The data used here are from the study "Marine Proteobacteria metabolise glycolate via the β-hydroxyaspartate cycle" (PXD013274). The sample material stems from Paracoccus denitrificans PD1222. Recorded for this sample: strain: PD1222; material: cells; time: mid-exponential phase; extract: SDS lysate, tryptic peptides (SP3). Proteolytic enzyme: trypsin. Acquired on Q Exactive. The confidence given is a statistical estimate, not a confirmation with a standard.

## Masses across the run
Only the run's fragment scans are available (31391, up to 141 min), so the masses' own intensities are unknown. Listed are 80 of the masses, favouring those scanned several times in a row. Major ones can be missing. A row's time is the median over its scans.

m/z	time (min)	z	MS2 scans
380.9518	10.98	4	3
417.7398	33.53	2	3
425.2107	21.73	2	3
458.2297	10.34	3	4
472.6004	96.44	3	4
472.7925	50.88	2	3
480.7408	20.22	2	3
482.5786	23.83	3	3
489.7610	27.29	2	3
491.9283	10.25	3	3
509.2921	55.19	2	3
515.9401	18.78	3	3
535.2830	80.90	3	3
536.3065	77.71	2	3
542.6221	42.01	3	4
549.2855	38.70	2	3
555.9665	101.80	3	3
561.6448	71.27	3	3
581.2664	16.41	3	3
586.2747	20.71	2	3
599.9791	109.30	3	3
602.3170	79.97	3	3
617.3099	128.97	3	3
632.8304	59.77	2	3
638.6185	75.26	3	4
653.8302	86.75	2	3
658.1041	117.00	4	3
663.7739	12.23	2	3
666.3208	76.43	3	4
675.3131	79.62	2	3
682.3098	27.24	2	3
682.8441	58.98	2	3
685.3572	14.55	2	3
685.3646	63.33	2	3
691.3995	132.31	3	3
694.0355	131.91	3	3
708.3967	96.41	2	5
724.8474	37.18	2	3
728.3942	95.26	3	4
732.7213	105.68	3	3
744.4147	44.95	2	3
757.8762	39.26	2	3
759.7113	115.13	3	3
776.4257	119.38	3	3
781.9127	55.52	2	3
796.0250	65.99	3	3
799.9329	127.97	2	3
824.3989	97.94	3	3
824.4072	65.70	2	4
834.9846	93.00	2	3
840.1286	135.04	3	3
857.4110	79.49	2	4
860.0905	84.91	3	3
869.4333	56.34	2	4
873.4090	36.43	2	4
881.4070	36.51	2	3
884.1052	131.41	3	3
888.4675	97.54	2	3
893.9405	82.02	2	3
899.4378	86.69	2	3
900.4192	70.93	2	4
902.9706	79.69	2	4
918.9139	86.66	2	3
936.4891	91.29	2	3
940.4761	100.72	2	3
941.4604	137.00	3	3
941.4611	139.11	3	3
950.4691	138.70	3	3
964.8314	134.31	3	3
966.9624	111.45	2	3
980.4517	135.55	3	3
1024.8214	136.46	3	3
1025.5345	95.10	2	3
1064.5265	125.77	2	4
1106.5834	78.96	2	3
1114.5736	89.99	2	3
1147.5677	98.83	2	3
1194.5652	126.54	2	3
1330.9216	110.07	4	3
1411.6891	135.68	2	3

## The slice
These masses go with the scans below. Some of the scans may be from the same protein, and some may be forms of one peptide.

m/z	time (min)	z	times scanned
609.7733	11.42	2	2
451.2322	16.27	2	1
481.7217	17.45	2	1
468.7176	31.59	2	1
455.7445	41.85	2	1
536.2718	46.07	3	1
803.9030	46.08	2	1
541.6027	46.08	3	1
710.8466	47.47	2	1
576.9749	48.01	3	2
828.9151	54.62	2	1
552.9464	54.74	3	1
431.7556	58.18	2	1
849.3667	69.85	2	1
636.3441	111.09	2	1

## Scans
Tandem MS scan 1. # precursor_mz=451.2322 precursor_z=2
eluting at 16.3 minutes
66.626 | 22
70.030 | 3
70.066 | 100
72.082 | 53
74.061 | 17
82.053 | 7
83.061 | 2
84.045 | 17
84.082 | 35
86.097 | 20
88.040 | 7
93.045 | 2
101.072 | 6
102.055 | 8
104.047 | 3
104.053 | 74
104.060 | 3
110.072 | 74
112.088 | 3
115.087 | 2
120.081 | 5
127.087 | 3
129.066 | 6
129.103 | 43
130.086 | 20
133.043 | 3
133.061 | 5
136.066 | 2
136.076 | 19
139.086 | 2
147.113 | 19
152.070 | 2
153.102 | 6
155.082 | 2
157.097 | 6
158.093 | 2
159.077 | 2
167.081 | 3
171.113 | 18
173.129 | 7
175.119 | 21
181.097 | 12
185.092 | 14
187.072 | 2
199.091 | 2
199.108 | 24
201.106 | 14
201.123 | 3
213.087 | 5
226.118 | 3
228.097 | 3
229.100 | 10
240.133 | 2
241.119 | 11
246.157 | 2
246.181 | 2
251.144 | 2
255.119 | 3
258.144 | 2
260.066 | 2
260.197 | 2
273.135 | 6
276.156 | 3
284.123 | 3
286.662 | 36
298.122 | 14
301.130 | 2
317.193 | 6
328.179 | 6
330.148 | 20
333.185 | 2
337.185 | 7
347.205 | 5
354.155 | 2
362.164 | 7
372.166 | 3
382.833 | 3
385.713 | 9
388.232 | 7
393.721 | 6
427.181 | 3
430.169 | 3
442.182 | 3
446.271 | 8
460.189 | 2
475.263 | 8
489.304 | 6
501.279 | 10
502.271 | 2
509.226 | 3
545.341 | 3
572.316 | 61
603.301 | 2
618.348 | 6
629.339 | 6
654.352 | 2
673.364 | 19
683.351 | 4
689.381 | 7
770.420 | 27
Best match: MPTPQTAR, probability 0.99
Source protein: Oligoendopeptidase, pepF/M3 family (Pden_1832, A1B335)
Marked peaks:
70.066 → imm. P
74.061 → imm. T
84.045 → imm. Q-NH3
101.072 → imm. Q
104.053 → imm. M
112.088 → imm. R-NH3
158.093 → y1-NH3
175.119 → y1
201.106 → a2
229.100 → b2
246.157 → y2
286.662 → y5^2
328.179 → y6-H2O^2
330.148 → b3
337.185 → y6^2
347.205 → y3
385.713 → y7^2
475.263 → y4
572.316 → y5
673.364 → y6
770.420 → y7

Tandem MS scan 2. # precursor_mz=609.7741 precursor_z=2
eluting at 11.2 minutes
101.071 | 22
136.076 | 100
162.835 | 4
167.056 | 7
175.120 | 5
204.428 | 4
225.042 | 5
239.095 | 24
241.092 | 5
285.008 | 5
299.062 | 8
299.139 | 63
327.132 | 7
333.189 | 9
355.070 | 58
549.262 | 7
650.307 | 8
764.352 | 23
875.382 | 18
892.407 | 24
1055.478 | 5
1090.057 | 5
Best match: YYQNTTDSAR, probability 0.99
Source protein: Oligoendopeptidase, pepF/M3 family (Pden_1832, A1B335)
Marked peaks:
101.071 → imm. Q
136.076 → imm. Y
175.120 → y1
299.139 → a2
327.132 → b2
333.189 → y3
549.262 → y5
650.307 → y6
764.352 → y7
875.382 → y8-NH3
892.407 → y8
1055.478 → y9

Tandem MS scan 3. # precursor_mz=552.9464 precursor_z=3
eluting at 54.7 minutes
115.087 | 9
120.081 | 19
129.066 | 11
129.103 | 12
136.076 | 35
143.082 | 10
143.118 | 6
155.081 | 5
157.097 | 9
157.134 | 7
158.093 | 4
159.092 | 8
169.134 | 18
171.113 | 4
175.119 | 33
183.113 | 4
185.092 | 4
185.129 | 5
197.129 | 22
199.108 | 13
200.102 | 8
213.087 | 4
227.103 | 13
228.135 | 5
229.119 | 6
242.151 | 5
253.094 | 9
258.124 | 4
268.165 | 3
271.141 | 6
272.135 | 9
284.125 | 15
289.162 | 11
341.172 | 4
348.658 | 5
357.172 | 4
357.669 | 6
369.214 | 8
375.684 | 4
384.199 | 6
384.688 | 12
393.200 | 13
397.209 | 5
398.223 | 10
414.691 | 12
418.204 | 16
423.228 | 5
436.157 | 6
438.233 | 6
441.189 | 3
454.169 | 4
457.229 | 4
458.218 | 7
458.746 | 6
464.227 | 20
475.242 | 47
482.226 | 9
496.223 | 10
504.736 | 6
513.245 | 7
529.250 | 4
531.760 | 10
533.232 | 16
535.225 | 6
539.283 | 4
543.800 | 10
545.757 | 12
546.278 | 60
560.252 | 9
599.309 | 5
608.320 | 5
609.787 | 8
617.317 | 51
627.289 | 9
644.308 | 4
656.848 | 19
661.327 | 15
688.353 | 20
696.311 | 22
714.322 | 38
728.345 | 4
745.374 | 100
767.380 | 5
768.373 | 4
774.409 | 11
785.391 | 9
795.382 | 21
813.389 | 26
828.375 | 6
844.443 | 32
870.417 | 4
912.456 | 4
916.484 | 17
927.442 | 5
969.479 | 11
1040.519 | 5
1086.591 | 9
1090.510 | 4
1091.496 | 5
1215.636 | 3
Best match: FLHDNSVVGAAAWNR, probability 0.99
Source protein: Oligoendopeptidase, pepF/M3 family (Pden_1832, A1B335)
Marked peaks:
115.087 → internal AA-CO
120.081 → imm. F
129.066 → internal GA
129.103 → internal VG-CO
143.082 → internal AA
157.097 → internal VG
158.093 → y1-NH3
159.092 → imm. W
175.119 → y1
200.102 → internal GAA
228.135 → internal VGA
253.094 → internal HD
258.124 → internal AW
271.141 → internal GAAA
272.135 → y2-NH3
289.162 → y2
348.658 → b6-H2O^2
357.669 → b6^2
398.223 → b3
454.169 → internal HDNS
457.229 → y3-H2O
458.218 → y3-NH3
475.242 → y3
513.245 → b4
529.250 → y4-NH3
546.278 → y4
617.317 → y5
627.289 → b5
688.353 → y6
696.311 → b6-H2O
714.322 → b6
728.345 → y7-NH3
745.374 → y7
785.391 → a7
795.382 → b7-H2O
813.389 → b7
844.443 → y8
912.456 → b8
969.479 → b9
1040.519 → b10
Likely interfering peptide: VPVAHHDGNYQIDPEGLAALKDQDR, charge 5, m/z 552.48; its peaks: b2 197.129, y3 418.204, y4 533.232, y5 661.327, y6 774.409, y8 916.484, b9 927.442, y10 1086.591, b10 1090.510, y11 1215.636

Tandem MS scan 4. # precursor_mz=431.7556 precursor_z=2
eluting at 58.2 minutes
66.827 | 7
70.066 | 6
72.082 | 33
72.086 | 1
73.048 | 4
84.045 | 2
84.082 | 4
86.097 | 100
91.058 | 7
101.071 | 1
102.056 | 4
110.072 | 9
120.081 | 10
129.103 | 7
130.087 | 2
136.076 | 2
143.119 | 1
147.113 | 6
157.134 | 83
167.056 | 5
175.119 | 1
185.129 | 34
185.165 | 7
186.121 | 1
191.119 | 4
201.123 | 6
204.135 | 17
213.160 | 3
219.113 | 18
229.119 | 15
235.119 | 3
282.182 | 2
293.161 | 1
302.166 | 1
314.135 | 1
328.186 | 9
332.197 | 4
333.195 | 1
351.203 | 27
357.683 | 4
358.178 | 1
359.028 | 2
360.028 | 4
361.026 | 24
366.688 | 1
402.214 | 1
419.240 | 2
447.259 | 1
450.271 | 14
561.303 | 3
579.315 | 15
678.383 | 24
Best match: ALVEVFGK, probability 0.99
Source protein: Oligoendopeptidase, pepF/M3 family (Pden_1832, A1B335)
Marked peaks:
72.082 → imm. V
84.045 → imm. E-H2O
84.082 → imm. K-NH3
86.097 → imm. L/I
102.056 → imm. E
120.081 → imm. F
129.103 → y1-H2O
130.087 → y1-NH3
147.113 → y1
157.134 → a2
185.129 → b2
185.165 → internal LV-CO
201.123 → internal VE-CO
204.135 → y2
213.160 → internal LV
229.119 → internal VE
328.186 → internal VEV
333.195 → y3-H2O
351.203 → y3
450.271 → y4
561.303 → y5-H2O
579.315 → y5
678.383 → y6

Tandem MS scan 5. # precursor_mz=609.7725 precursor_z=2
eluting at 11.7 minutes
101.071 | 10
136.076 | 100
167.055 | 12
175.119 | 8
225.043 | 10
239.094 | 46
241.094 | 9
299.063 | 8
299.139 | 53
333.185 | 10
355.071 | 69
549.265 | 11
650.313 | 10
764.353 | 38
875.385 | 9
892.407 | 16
The same precursor as scan 2. The peaks in common include that scan's y1, y3, y5, y6, y7 and y8.
Best match: YYQNTTDSAR, probability 0.99
Source protein: Oligoendopeptidase, pepF/M3 family (Pden_1832, A1B335)
Marked peaks:
101.071 → imm. Q
136.076 → imm. Y
175.119 → y1
299.139 → a2
333.185 → y3
549.265 → y5
650.313 → y6
764.353 → y7
875.385 → y8-NH3
892.407 → y8

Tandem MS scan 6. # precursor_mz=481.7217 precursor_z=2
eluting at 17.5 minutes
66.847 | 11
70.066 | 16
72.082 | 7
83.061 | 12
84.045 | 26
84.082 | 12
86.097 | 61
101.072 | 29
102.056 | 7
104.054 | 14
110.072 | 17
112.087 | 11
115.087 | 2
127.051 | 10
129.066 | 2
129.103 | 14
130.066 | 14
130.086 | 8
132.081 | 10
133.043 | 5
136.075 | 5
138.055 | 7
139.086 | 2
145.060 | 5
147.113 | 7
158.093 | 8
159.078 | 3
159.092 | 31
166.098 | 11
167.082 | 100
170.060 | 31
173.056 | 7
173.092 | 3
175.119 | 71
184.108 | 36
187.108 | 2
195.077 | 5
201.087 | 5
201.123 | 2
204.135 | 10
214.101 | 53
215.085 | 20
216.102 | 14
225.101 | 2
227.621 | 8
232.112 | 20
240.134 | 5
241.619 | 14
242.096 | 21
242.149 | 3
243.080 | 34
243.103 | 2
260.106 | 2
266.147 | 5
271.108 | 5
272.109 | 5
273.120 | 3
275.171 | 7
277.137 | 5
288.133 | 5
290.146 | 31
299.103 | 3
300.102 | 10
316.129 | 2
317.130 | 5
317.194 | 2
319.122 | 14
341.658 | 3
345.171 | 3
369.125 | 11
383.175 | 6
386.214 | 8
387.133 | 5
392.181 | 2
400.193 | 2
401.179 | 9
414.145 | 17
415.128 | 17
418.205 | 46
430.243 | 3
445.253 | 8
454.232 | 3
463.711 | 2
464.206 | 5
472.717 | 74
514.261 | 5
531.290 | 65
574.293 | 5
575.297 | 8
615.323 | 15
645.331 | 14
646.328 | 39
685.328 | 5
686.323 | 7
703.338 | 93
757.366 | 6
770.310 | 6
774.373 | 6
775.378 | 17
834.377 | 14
Best match: QMGDLQDR, probability 0.99
Source protein: Oligoendopeptidase, pepF/M3 family (Pden_1832, A1B335)
Marked peaks:
84.045 → imm. Q-NH3
86.097 → imm. L/I
101.072 → a1
104.054 → imm. M
112.087 → imm. R-NH3
145.060 → internal GD-CO
158.093 → y1-NH3
173.056 → internal GD
175.119 → y1
232.112 → a2
242.096 → b2-H2O
242.149 → internal LQ
243.080 → b2-NH3
260.106 → b2
266.147 → y4^2
273.120 → y2-NH3
290.146 → y2
300.102 → b3-NH3
317.130 → b3
400.193 → y3-H2O
401.179 → y3-NH3
414.145 → b4-H2O
415.128 → b4-NH3
418.205 → y3
472.717 → precursor-H2O^2
514.261 → y4-NH3
531.290 → y4
685.328 → y6-H2O
703.338 → y6
770.310 → b7-H2O
834.377 → y7
Likely interfering peptide: WEAEQAAR, charge 2, m/z 480.73; its peaks: b2 316.129, y3 317.194, y4 445.253, y5 574.293, y6 645.331, y7 774.373

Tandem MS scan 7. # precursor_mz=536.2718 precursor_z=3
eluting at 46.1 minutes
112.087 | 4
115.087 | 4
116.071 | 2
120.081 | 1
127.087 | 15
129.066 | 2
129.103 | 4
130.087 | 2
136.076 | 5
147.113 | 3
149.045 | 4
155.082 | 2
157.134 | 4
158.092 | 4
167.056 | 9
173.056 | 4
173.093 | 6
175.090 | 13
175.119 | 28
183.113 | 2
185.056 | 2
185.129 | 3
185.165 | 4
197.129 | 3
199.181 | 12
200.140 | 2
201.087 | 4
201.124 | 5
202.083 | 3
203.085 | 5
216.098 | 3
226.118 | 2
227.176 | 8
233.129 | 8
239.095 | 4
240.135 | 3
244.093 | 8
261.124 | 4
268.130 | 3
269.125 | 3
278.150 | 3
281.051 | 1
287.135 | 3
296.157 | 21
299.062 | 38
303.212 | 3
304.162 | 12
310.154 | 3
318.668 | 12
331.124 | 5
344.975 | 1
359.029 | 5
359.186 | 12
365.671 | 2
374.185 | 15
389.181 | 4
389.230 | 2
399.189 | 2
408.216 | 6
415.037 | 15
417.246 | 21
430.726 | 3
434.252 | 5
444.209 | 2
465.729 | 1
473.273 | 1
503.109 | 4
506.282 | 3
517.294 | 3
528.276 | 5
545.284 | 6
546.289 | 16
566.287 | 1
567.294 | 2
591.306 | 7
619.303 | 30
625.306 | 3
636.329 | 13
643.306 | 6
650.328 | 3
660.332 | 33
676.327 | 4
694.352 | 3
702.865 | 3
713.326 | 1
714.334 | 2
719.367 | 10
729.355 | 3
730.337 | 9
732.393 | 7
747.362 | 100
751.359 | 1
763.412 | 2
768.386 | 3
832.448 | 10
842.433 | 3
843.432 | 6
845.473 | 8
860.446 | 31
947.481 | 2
Best match: AMRPYQLSNELER, probability 0.99
Source protein: Oligoendopeptidase, pepF/M3 family (Pden_1832, A1B335)
Marked peaks:
112.087 → imm. R-NH3
136.076 → imm. Y
158.092 → y1-NH3
175.090 → a2
175.119 → y1
183.113 → internal LS-H2O
201.124 → internal LS
202.083 → internal SN
203.085 → b2
216.098 → internal NE-CO
233.129 → internal PY-CO
244.093 → internal NE
261.124 → internal PY
287.135 → y2-NH3
304.162 → y2
310.154 → b5^2
331.124 → internal SNE
359.186 → b3
365.671 → b6-NH3^2
374.185 → b6^2
389.181 → internal PYQ
417.246 → y3
430.726 → b7^2
444.209 → internal LSNE
465.729 → b8-NH3^2
528.276 → y4-H2O
545.284 → internal RPYQ
546.289 → y4
591.306 → a5
619.303 → b5
643.306 → y5-NH3
660.332 → y5
694.352 → y11-NH3^2
702.865 → y11^2
719.367 → a6
729.355 → b6-H2O
730.337 → b6-NH3
747.362 → b6
768.386 → y12^2
832.448 → a7
842.433 → b7-H2O
860.446 → b7
947.481 → b8

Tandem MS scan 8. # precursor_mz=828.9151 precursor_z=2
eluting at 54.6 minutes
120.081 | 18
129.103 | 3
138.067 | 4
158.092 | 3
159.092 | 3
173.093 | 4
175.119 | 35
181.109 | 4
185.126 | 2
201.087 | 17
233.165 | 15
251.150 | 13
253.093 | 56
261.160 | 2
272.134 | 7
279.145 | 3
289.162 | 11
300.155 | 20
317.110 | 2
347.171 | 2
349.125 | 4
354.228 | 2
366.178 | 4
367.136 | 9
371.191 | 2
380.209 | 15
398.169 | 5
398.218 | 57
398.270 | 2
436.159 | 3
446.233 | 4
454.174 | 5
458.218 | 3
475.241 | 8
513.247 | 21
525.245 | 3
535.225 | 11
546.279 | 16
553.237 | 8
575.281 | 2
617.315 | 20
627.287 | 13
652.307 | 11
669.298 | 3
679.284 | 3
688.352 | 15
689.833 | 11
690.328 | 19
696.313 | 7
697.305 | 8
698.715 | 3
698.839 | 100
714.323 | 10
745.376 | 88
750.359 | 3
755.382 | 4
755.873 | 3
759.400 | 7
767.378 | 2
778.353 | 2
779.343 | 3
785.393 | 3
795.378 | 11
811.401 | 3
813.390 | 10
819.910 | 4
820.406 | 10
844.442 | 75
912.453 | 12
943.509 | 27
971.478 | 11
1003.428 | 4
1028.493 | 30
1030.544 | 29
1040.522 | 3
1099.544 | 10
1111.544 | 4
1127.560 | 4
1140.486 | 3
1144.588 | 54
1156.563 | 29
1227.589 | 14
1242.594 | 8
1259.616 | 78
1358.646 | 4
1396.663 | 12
Same neutral mass as scan 3, at another charge and at about the same time. The peaks in common include that scan's y1, y2, y3, y4, y5, y6, y7 and y8.
Best match: FLHDNSVVGAAAWNR, probability 0.99
Source protein: Oligoendopeptidase, pepF/M3 family (Pden_1832, A1B335)
Marked peaks:
120.081 → imm. F
158.092 → y1-NH3
159.092 → imm. W
175.119 → y1
233.165 → a2
251.150 → internal LH
253.093 → internal HD
261.160 → b2
272.134 → y2-NH3
289.162 → y2
317.110 → internal DNS
366.178 → internal LHD
367.136 → internal HDN
380.209 → b3-H2O
398.218 → b3
458.218 → y3-NH3
475.241 → y3
513.247 → b4
546.279 → y4
617.315 → y5
627.287 → b5
688.352 → y6
689.833 → y13-H2O^2
690.328 → y13-NH3^2
696.313 → b6-H2O
698.839 → y13^2
714.323 → b6
745.376 → y7
755.382 → y14^2
785.393 → a7
795.378 → b7-H2O
813.390 → b7
819.910 → precursor-H2O^2
820.406 → precursor-NH3^2
844.442 → y8
912.453 → b8
943.509 → y9
1030.544 → y10
1040.522 → b10
1111.544 → b11
1127.560 → y11-NH3
1144.588 → y11
1242.594 → y12-NH3
1259.616 → y12
1396.663 → y13

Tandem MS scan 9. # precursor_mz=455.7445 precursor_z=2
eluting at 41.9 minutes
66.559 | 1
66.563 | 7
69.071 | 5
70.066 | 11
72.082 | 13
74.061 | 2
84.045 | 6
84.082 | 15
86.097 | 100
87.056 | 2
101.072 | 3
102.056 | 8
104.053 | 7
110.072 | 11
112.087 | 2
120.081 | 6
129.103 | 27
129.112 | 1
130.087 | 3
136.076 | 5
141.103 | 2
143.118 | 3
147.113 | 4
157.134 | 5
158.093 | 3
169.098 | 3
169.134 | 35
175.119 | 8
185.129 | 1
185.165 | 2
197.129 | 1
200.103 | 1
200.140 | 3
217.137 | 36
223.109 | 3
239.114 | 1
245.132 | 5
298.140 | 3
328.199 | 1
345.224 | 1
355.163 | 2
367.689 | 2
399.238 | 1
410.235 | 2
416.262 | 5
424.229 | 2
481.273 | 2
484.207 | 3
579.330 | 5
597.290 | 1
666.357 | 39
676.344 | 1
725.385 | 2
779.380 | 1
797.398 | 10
Best match: IMSYAGLR, probability 0.99
Source protein: Oligoendopeptidase, pepF/M3 family (Pden_1832, A1B335)
Marked peaks:
86.097 → imm. L/I
104.053 → imm. M
112.087 → imm. R-NH3
129.112 → imm. R
136.076 → imm. Y
158.093 → y1-NH3
175.119 → y1
217.137 → a2
245.132 → b2
328.199 → y3-NH3
345.224 → y3
399.238 → y4-NH3
416.262 → y4
579.330 → y5
666.357 → y6
779.380 → y7-H2O
797.398 → y7

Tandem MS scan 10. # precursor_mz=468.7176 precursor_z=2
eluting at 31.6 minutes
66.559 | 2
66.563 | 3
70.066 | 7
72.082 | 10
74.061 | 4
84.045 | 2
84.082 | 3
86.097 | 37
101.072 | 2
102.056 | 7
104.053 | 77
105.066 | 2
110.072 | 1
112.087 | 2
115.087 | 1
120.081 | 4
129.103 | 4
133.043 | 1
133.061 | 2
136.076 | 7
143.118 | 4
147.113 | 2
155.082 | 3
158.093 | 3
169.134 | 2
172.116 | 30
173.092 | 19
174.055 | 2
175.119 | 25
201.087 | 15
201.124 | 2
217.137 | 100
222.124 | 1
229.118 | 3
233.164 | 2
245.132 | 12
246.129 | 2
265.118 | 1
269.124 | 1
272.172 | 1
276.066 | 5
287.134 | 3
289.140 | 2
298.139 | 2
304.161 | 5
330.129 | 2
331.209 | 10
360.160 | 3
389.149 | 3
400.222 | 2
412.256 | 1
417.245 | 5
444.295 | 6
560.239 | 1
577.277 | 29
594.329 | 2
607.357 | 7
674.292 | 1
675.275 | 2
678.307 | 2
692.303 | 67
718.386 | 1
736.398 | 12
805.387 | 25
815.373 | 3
Best match: MLDC[+57.0215]IER, probability 0.99
Source protein: Oligoendopeptidase, pepF/M3 family (Pden_1832, A1B335)
Marked peaks:
84.045 → imm. E-H2O
86.097 → imm. L/I
102.056 → imm. E
104.053 → imm. M
112.087 → imm. R-NH3
133.043 → imm. C(cam)
158.093 → y1-NH3
175.119 → y1
201.124 → internal LD-CO
217.137 → a2
229.118 → internal LD
245.132 → b2
276.066 → internal DC[+57.0215]
287.134 → y2-NH3
289.140 → y4^2
304.161 → y2
360.160 → b3
389.149 → internal LDC[+57.0215]
400.222 → y3-NH3
417.245 → y3
577.277 → y4
674.292 → y5-H2O
675.275 → y5-NH3
692.303 → y5
805.387 → y6

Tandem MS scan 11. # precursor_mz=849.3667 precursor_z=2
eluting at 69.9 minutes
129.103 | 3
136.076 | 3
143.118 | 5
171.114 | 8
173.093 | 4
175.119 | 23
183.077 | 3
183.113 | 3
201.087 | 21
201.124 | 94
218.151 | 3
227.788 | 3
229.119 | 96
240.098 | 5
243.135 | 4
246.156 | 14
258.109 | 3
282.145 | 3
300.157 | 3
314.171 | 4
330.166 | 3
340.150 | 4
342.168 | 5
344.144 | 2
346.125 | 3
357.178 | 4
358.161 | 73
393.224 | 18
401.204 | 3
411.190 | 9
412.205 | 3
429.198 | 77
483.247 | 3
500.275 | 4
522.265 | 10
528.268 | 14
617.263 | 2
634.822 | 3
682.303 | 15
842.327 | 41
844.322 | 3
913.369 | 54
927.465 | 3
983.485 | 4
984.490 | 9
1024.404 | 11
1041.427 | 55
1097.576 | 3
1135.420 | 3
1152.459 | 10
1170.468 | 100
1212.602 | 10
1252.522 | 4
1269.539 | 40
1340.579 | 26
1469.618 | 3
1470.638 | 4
Best match: DLEAVEQAC[+57.0215]C[+57.0215]EFAR, probability 0.99
Source protein: Oligoendopeptidase, pepF/M3 family (Pden_1832, A1B335)
Marked peaks:
143.118 → internal AV-CO
171.114 → internal AV
173.093 → internal EA-CO
175.119 → y1
183.077 → internal EA-H2O
201.087 → internal EA
201.124 → a2
229.119 → b2
240.098 → internal EQ-H2O
243.135 → internal LE
246.156 → y2
258.109 → internal EQ
282.145 → internal EAV-H2O
300.157 → internal EAV
314.171 → internal LEA
330.166 → a3
340.150 → b3-H2O
357.178 → internal VEQ
358.161 → b3
393.224 → y3
401.204 → a4
411.190 → b4-H2O
429.198 → b4
500.275 → a5
522.265 → y4
528.268 → b5
682.303 → y5
842.327 → y6
913.369 → y7
1024.404 → y8-NH3
1041.427 → y8
1152.459 → y9-H2O
1170.468 → y9
1252.522 → y10-NH3
1269.539 → y10
1340.579 → y11
1469.618 → y12

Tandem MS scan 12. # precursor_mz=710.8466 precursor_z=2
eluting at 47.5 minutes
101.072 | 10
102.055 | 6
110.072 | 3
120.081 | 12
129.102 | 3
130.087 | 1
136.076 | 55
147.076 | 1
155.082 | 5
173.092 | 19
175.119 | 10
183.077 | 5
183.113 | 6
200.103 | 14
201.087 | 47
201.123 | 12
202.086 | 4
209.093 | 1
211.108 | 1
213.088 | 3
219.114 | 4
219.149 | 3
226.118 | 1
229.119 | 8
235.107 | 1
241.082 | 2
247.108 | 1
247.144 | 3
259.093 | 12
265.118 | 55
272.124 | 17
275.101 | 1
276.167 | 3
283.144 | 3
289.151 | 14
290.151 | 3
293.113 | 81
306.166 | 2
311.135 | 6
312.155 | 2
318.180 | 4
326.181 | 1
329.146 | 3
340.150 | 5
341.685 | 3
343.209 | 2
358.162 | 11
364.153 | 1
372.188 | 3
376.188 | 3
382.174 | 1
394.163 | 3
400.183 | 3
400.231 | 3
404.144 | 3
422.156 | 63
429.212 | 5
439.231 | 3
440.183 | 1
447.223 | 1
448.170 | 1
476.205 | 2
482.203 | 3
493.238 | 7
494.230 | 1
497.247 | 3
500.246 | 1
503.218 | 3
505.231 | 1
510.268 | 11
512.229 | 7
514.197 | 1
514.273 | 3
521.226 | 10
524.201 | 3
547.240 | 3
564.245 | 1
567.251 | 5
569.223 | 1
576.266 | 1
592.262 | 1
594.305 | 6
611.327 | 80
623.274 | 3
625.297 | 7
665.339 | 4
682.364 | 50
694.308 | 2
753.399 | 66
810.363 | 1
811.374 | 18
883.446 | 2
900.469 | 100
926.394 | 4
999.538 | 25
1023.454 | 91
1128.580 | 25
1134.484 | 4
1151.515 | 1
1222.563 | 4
Best match: YEEVFAAPNGPAR, probability 0.99
Source protein: Oligoendopeptidase, pepF/M3 family (Pden_1832, A1B335)
Marked peaks:
102.055 → imm. E
120.081 → imm. F
136.076 → imm. Y
155.082 → internal GP
175.119 → y1
201.123 → internal EV-CO
211.108 → internal EV-H2O
219.114 → internal FA
219.149 → internal VF-CO
226.118 → internal GPA
229.119 → internal EV
241.082 → internal EE-H2O
247.144 → internal VF
259.093 → internal EE
265.118 → a2
275.101 → b2-H2O
290.151 → internal FAA
293.113 → b2
306.166 → y6^2
318.180 → internal VFA
326.181 → y3-NH3
340.150 → internal EEV-H2O
341.685 → y7^2
343.209 → y3
358.162 → internal EEV
376.188 → internal EVF
394.163 → a3
400.231 → y4
404.144 → b3-H2O
422.156 → b3
447.223 → internal EVFA
497.247 → y5-NH3
503.218 → b4-H2O
505.231 → internal EEVF
514.273 → y5
521.226 → b4
594.305 → y6-NH3
611.327 → y6
665.339 → y7-NH3
682.364 → y7
753.399 → y8
810.363 → b7
883.446 → y9-NH3
900.469 → y9
999.538 → y10
1128.580 → y11
Likely interfering peptide: AEAQPDWDAYTR, charge 2, m/z 711.82; its peaks: b2 201.087, b3 272.124, y2 276.167, b4 400.183, y3 439.231, y4 510.268, y5 625.297, y6 811.374, y8 1023.454, y9 1151.515

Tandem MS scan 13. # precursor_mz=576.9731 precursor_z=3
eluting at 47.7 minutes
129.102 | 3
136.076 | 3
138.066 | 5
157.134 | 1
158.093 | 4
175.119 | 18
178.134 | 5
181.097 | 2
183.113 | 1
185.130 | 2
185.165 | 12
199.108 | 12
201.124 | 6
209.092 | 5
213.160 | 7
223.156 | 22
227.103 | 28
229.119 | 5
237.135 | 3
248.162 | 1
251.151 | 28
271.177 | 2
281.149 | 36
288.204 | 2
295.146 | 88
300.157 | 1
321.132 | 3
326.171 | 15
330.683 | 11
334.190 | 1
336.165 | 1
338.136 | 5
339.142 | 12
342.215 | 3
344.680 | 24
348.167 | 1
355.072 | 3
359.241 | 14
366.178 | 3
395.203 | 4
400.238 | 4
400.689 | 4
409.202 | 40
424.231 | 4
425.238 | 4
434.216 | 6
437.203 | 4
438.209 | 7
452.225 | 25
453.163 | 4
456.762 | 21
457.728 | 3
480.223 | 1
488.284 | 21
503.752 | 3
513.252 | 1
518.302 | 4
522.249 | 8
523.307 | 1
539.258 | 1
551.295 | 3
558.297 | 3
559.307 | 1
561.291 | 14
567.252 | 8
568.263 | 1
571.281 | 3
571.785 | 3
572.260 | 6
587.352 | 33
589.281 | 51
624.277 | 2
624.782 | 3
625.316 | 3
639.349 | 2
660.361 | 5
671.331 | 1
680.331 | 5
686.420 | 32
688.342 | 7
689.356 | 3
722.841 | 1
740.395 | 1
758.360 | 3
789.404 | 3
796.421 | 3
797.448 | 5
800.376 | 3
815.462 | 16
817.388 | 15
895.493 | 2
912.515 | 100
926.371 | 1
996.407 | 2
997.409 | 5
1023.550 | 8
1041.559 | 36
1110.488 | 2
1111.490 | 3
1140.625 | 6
Best match: HLSNHVEPEVVEALR, probability 0.99
Source protein: Oligoendopeptidase, pepF/M3 family (Pden_1832, A1B335)
Marked peaks:
157.134 → internal AL-CO
158.093 → y1-NH3
175.119 → y1
183.113 → internal LS-H2O
185.130 → internal AL
199.108 → internal EP-CO
201.124 → internal LS
209.092 → internal EP-H2O
223.156 → a2
227.103 → internal EP
229.119 → internal VE
237.135 → internal HV
251.151 → b2
271.177 → y2-NH3
288.204 → y2
295.146 → b5^2
300.157 → internal VEA
321.132 → internal SNH-H2O
326.171 → internal VEP
336.165 → b6-NH3^2
339.142 → internal SNH
342.215 → y3-NH3
344.680 → b6^2
348.167 → internal HVE-H2O
359.241 → y3
366.178 → internal HVE
400.689 → b7-NH3^2
409.202 → b7^2
424.231 → a4
425.238 → internal PEVV
434.216 → b4-H2O
438.209 → internal SNHV
452.225 → b4
456.762 → y8^2
457.728 → b8^2
480.223 → internal NHVE
488.284 → y4
522.249 → b9^2
561.291 → a5
571.785 → b10^2
572.260 → b5-NH3
587.352 → y5
589.281 → b5
625.316 → internal PEVVEA
639.349 → y11^2
671.331 → b6-NH3
686.420 → y6
789.404 → a7
796.421 → y14^2
797.448 → y7-H2O
800.376 → b7-NH3
815.462 → y7
817.388 → b7
895.493 → y8-NH3
912.515 → y8
1023.550 → y9-H2O
1041.559 → y9
1140.625 → y10

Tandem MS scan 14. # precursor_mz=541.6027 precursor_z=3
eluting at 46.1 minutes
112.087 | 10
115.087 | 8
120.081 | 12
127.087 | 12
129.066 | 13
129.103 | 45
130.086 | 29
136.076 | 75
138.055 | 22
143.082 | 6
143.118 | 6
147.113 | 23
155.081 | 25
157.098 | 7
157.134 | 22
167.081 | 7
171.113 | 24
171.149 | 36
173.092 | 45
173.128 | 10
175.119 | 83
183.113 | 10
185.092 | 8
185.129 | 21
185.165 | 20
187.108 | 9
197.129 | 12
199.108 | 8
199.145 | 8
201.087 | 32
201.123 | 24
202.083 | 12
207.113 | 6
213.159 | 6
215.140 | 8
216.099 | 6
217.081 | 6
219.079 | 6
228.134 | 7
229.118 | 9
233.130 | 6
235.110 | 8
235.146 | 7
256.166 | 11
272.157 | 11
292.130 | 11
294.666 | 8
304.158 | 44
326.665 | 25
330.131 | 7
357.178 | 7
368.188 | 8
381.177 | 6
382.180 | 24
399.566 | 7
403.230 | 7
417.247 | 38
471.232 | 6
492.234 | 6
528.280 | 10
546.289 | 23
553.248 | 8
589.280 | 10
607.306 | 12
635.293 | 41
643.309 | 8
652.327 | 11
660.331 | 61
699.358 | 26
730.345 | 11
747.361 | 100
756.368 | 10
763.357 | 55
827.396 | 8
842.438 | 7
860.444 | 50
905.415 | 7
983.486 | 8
Relative to scan 7, the neutral mass is about 15.99 Da heavier. Shared peaks include scan 7's y1, y2, y3, y4 and y5. Shifted by that mass, divided by the ion's charge: that scan's b2 to 219.079, b5 to 635.293, b6 to 763.357, b6^2 to 382.180.
Best match: AM[+15.9949]RPYQLSNELER, probability 0.99
Source protein: Oligoendopeptidase, pepF/M3 family (Pden_1832, A1B335)
Marked peaks:
112.087 → imm. R-NH3
136.076 → imm. Y
155.081 → b2-CH4SO
173.128 → internal LS-CO
175.119 → y1
183.113 → internal LS-H2O
201.123 → internal LS
202.083 → internal SN
219.079 → b2
292.130 → internal YQ
304.158 → y2
357.178 → internal NEL
382.180 → b6^2
417.247 → y3
528.280 → y4-H2O
546.289 → y4
635.293 → b5
643.309 → y5-NH3
660.331 → y5
699.358 → b6-CH4SO
730.345 → y6-NH3
747.361 → y6
763.357 → b6
842.438 → y7-H2O
860.444 → y7

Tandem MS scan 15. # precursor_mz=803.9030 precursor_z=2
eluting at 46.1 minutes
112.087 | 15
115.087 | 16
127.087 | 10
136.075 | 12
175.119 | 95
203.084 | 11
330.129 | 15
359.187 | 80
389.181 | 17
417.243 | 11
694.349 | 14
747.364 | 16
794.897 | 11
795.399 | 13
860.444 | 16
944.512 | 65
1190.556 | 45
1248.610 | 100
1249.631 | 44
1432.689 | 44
The same neutral mass as scan 7, at another charge and at about the same time. Recurring here: that scan's b2, b3, b6, b7, y1 and y3.
Best match: AMRPYQLSNELER, probability 0.99
Source protein: Oligoendopeptidase, pepF/M3 family (Pden_1832, A1B335)
Marked peaks:
112.087 → imm. R-NH3
136.075 → imm. Y
175.119 → y1
203.084 → b2
359.187 → b3
389.181 → internal PYQ
417.243 → y3
694.349 → y11-NH3^2
747.364 → b6
794.897 → precursor-H2O^2
795.399 → precursor-NH3^2
860.444 → b7
1190.556 → b10
1248.610 → y10
1432.689 → b12

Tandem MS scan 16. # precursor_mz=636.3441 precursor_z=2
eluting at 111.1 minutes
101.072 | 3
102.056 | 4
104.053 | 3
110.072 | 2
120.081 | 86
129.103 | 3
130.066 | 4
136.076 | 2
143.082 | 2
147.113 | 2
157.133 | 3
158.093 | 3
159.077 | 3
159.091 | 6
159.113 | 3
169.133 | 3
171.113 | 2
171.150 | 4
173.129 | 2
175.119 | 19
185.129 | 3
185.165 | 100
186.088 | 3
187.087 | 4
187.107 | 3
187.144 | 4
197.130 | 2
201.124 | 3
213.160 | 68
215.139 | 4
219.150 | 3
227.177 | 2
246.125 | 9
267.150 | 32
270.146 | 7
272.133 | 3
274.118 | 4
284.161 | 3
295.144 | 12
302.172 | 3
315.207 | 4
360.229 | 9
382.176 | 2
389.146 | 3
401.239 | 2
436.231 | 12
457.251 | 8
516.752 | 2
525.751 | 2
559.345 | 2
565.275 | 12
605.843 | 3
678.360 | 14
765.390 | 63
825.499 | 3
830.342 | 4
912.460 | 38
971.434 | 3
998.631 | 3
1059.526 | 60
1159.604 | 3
Best match: LVFFSLEFNR, probability 0.99
Source protein: Oligoendopeptidase, pepF/M3 family (Pden_1832, A1B335)
Marked peaks:
102.056 → imm. E
120.081 → imm. F
158.093 → y1-NH3
173.129 → internal SL-CO
175.119 → y1
185.165 → a2
201.124 → internal SL
213.160 → b2
267.150 → internal FF-CO
272.133 → y2-NH3
295.144 → internal FF
360.229 → b3
382.176 → internal FFS
436.231 → y3
565.275 → y4
678.360 → y5
765.390 → y6
912.460 → y7
1059.526 → y8

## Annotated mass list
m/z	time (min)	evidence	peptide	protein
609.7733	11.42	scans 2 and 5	YYQNTTDSAR	Oligoendopeptidase, pepF/M3 family (A1B335)
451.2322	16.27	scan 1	MPTPQTAR	Oligoendopeptidase, pepF/M3 family (A1B335)
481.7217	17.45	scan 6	QMGDLQDR	Oligoendopeptidase, pepF/M3 family (A1B335)
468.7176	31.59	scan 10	MLDC[+57.0215]IER	Oligoendopeptidase, pepF/M3 family (A1B335)
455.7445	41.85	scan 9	IMSYAGLR	Oligoendopeptidase, pepF/M3 family (A1B335)
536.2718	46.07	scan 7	AMRPYQLSNELER	Oligoendopeptidase, pepF/M3 family (A1B335)
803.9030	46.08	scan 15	AMRPYQLSNELER	Oligoendopeptidase, pepF/M3 family (A1B335)
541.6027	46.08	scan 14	AM[+15.9949]RPYQLSNELER	Oligoendopeptidase, pepF/M3 family (A1B335)
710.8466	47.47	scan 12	YEEVFAAPNGPAR	Oligoendopeptidase, pepF/M3 family (A1B335)
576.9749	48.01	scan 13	HLSNHVEPEVVEALR	Oligoendopeptidase, pepF/M3 family (A1B335)
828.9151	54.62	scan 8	FLHDNSVVGAAAWNR	Oligoendopeptidase, pepF/M3 family (A1B335)
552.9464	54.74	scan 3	FLHDNSVVGAAAWNR	Oligoendopeptidase, pepF/M3 family (A1B335)
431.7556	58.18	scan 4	ALVEVFGK	Oligoendopeptidase, pepF/M3 family (A1B335)
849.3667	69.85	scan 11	DLEAVEQAC[+57.0215]C[+57.0215]EFAR	Oligoendopeptidase, pepF/M3 family (A1B335)
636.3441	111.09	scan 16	LVFFSLEFNR	Oligoendopeptidase, pepF/M3 family (A1B335)

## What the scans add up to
- Scans 1, 2, 3, 4, 5, 6, 7, 8, 9, 10, 11, 12, 13, 14, 15 and 16: 12 peptides of Oligoendopeptidase, pepF/M3 family (Pden_1832, A1B335). These scans cover residues 56-69, 83-89, 100-117, 120-127, 135-144, 150-162, 172-199, 240-247 and 272-294 of its 620 residues.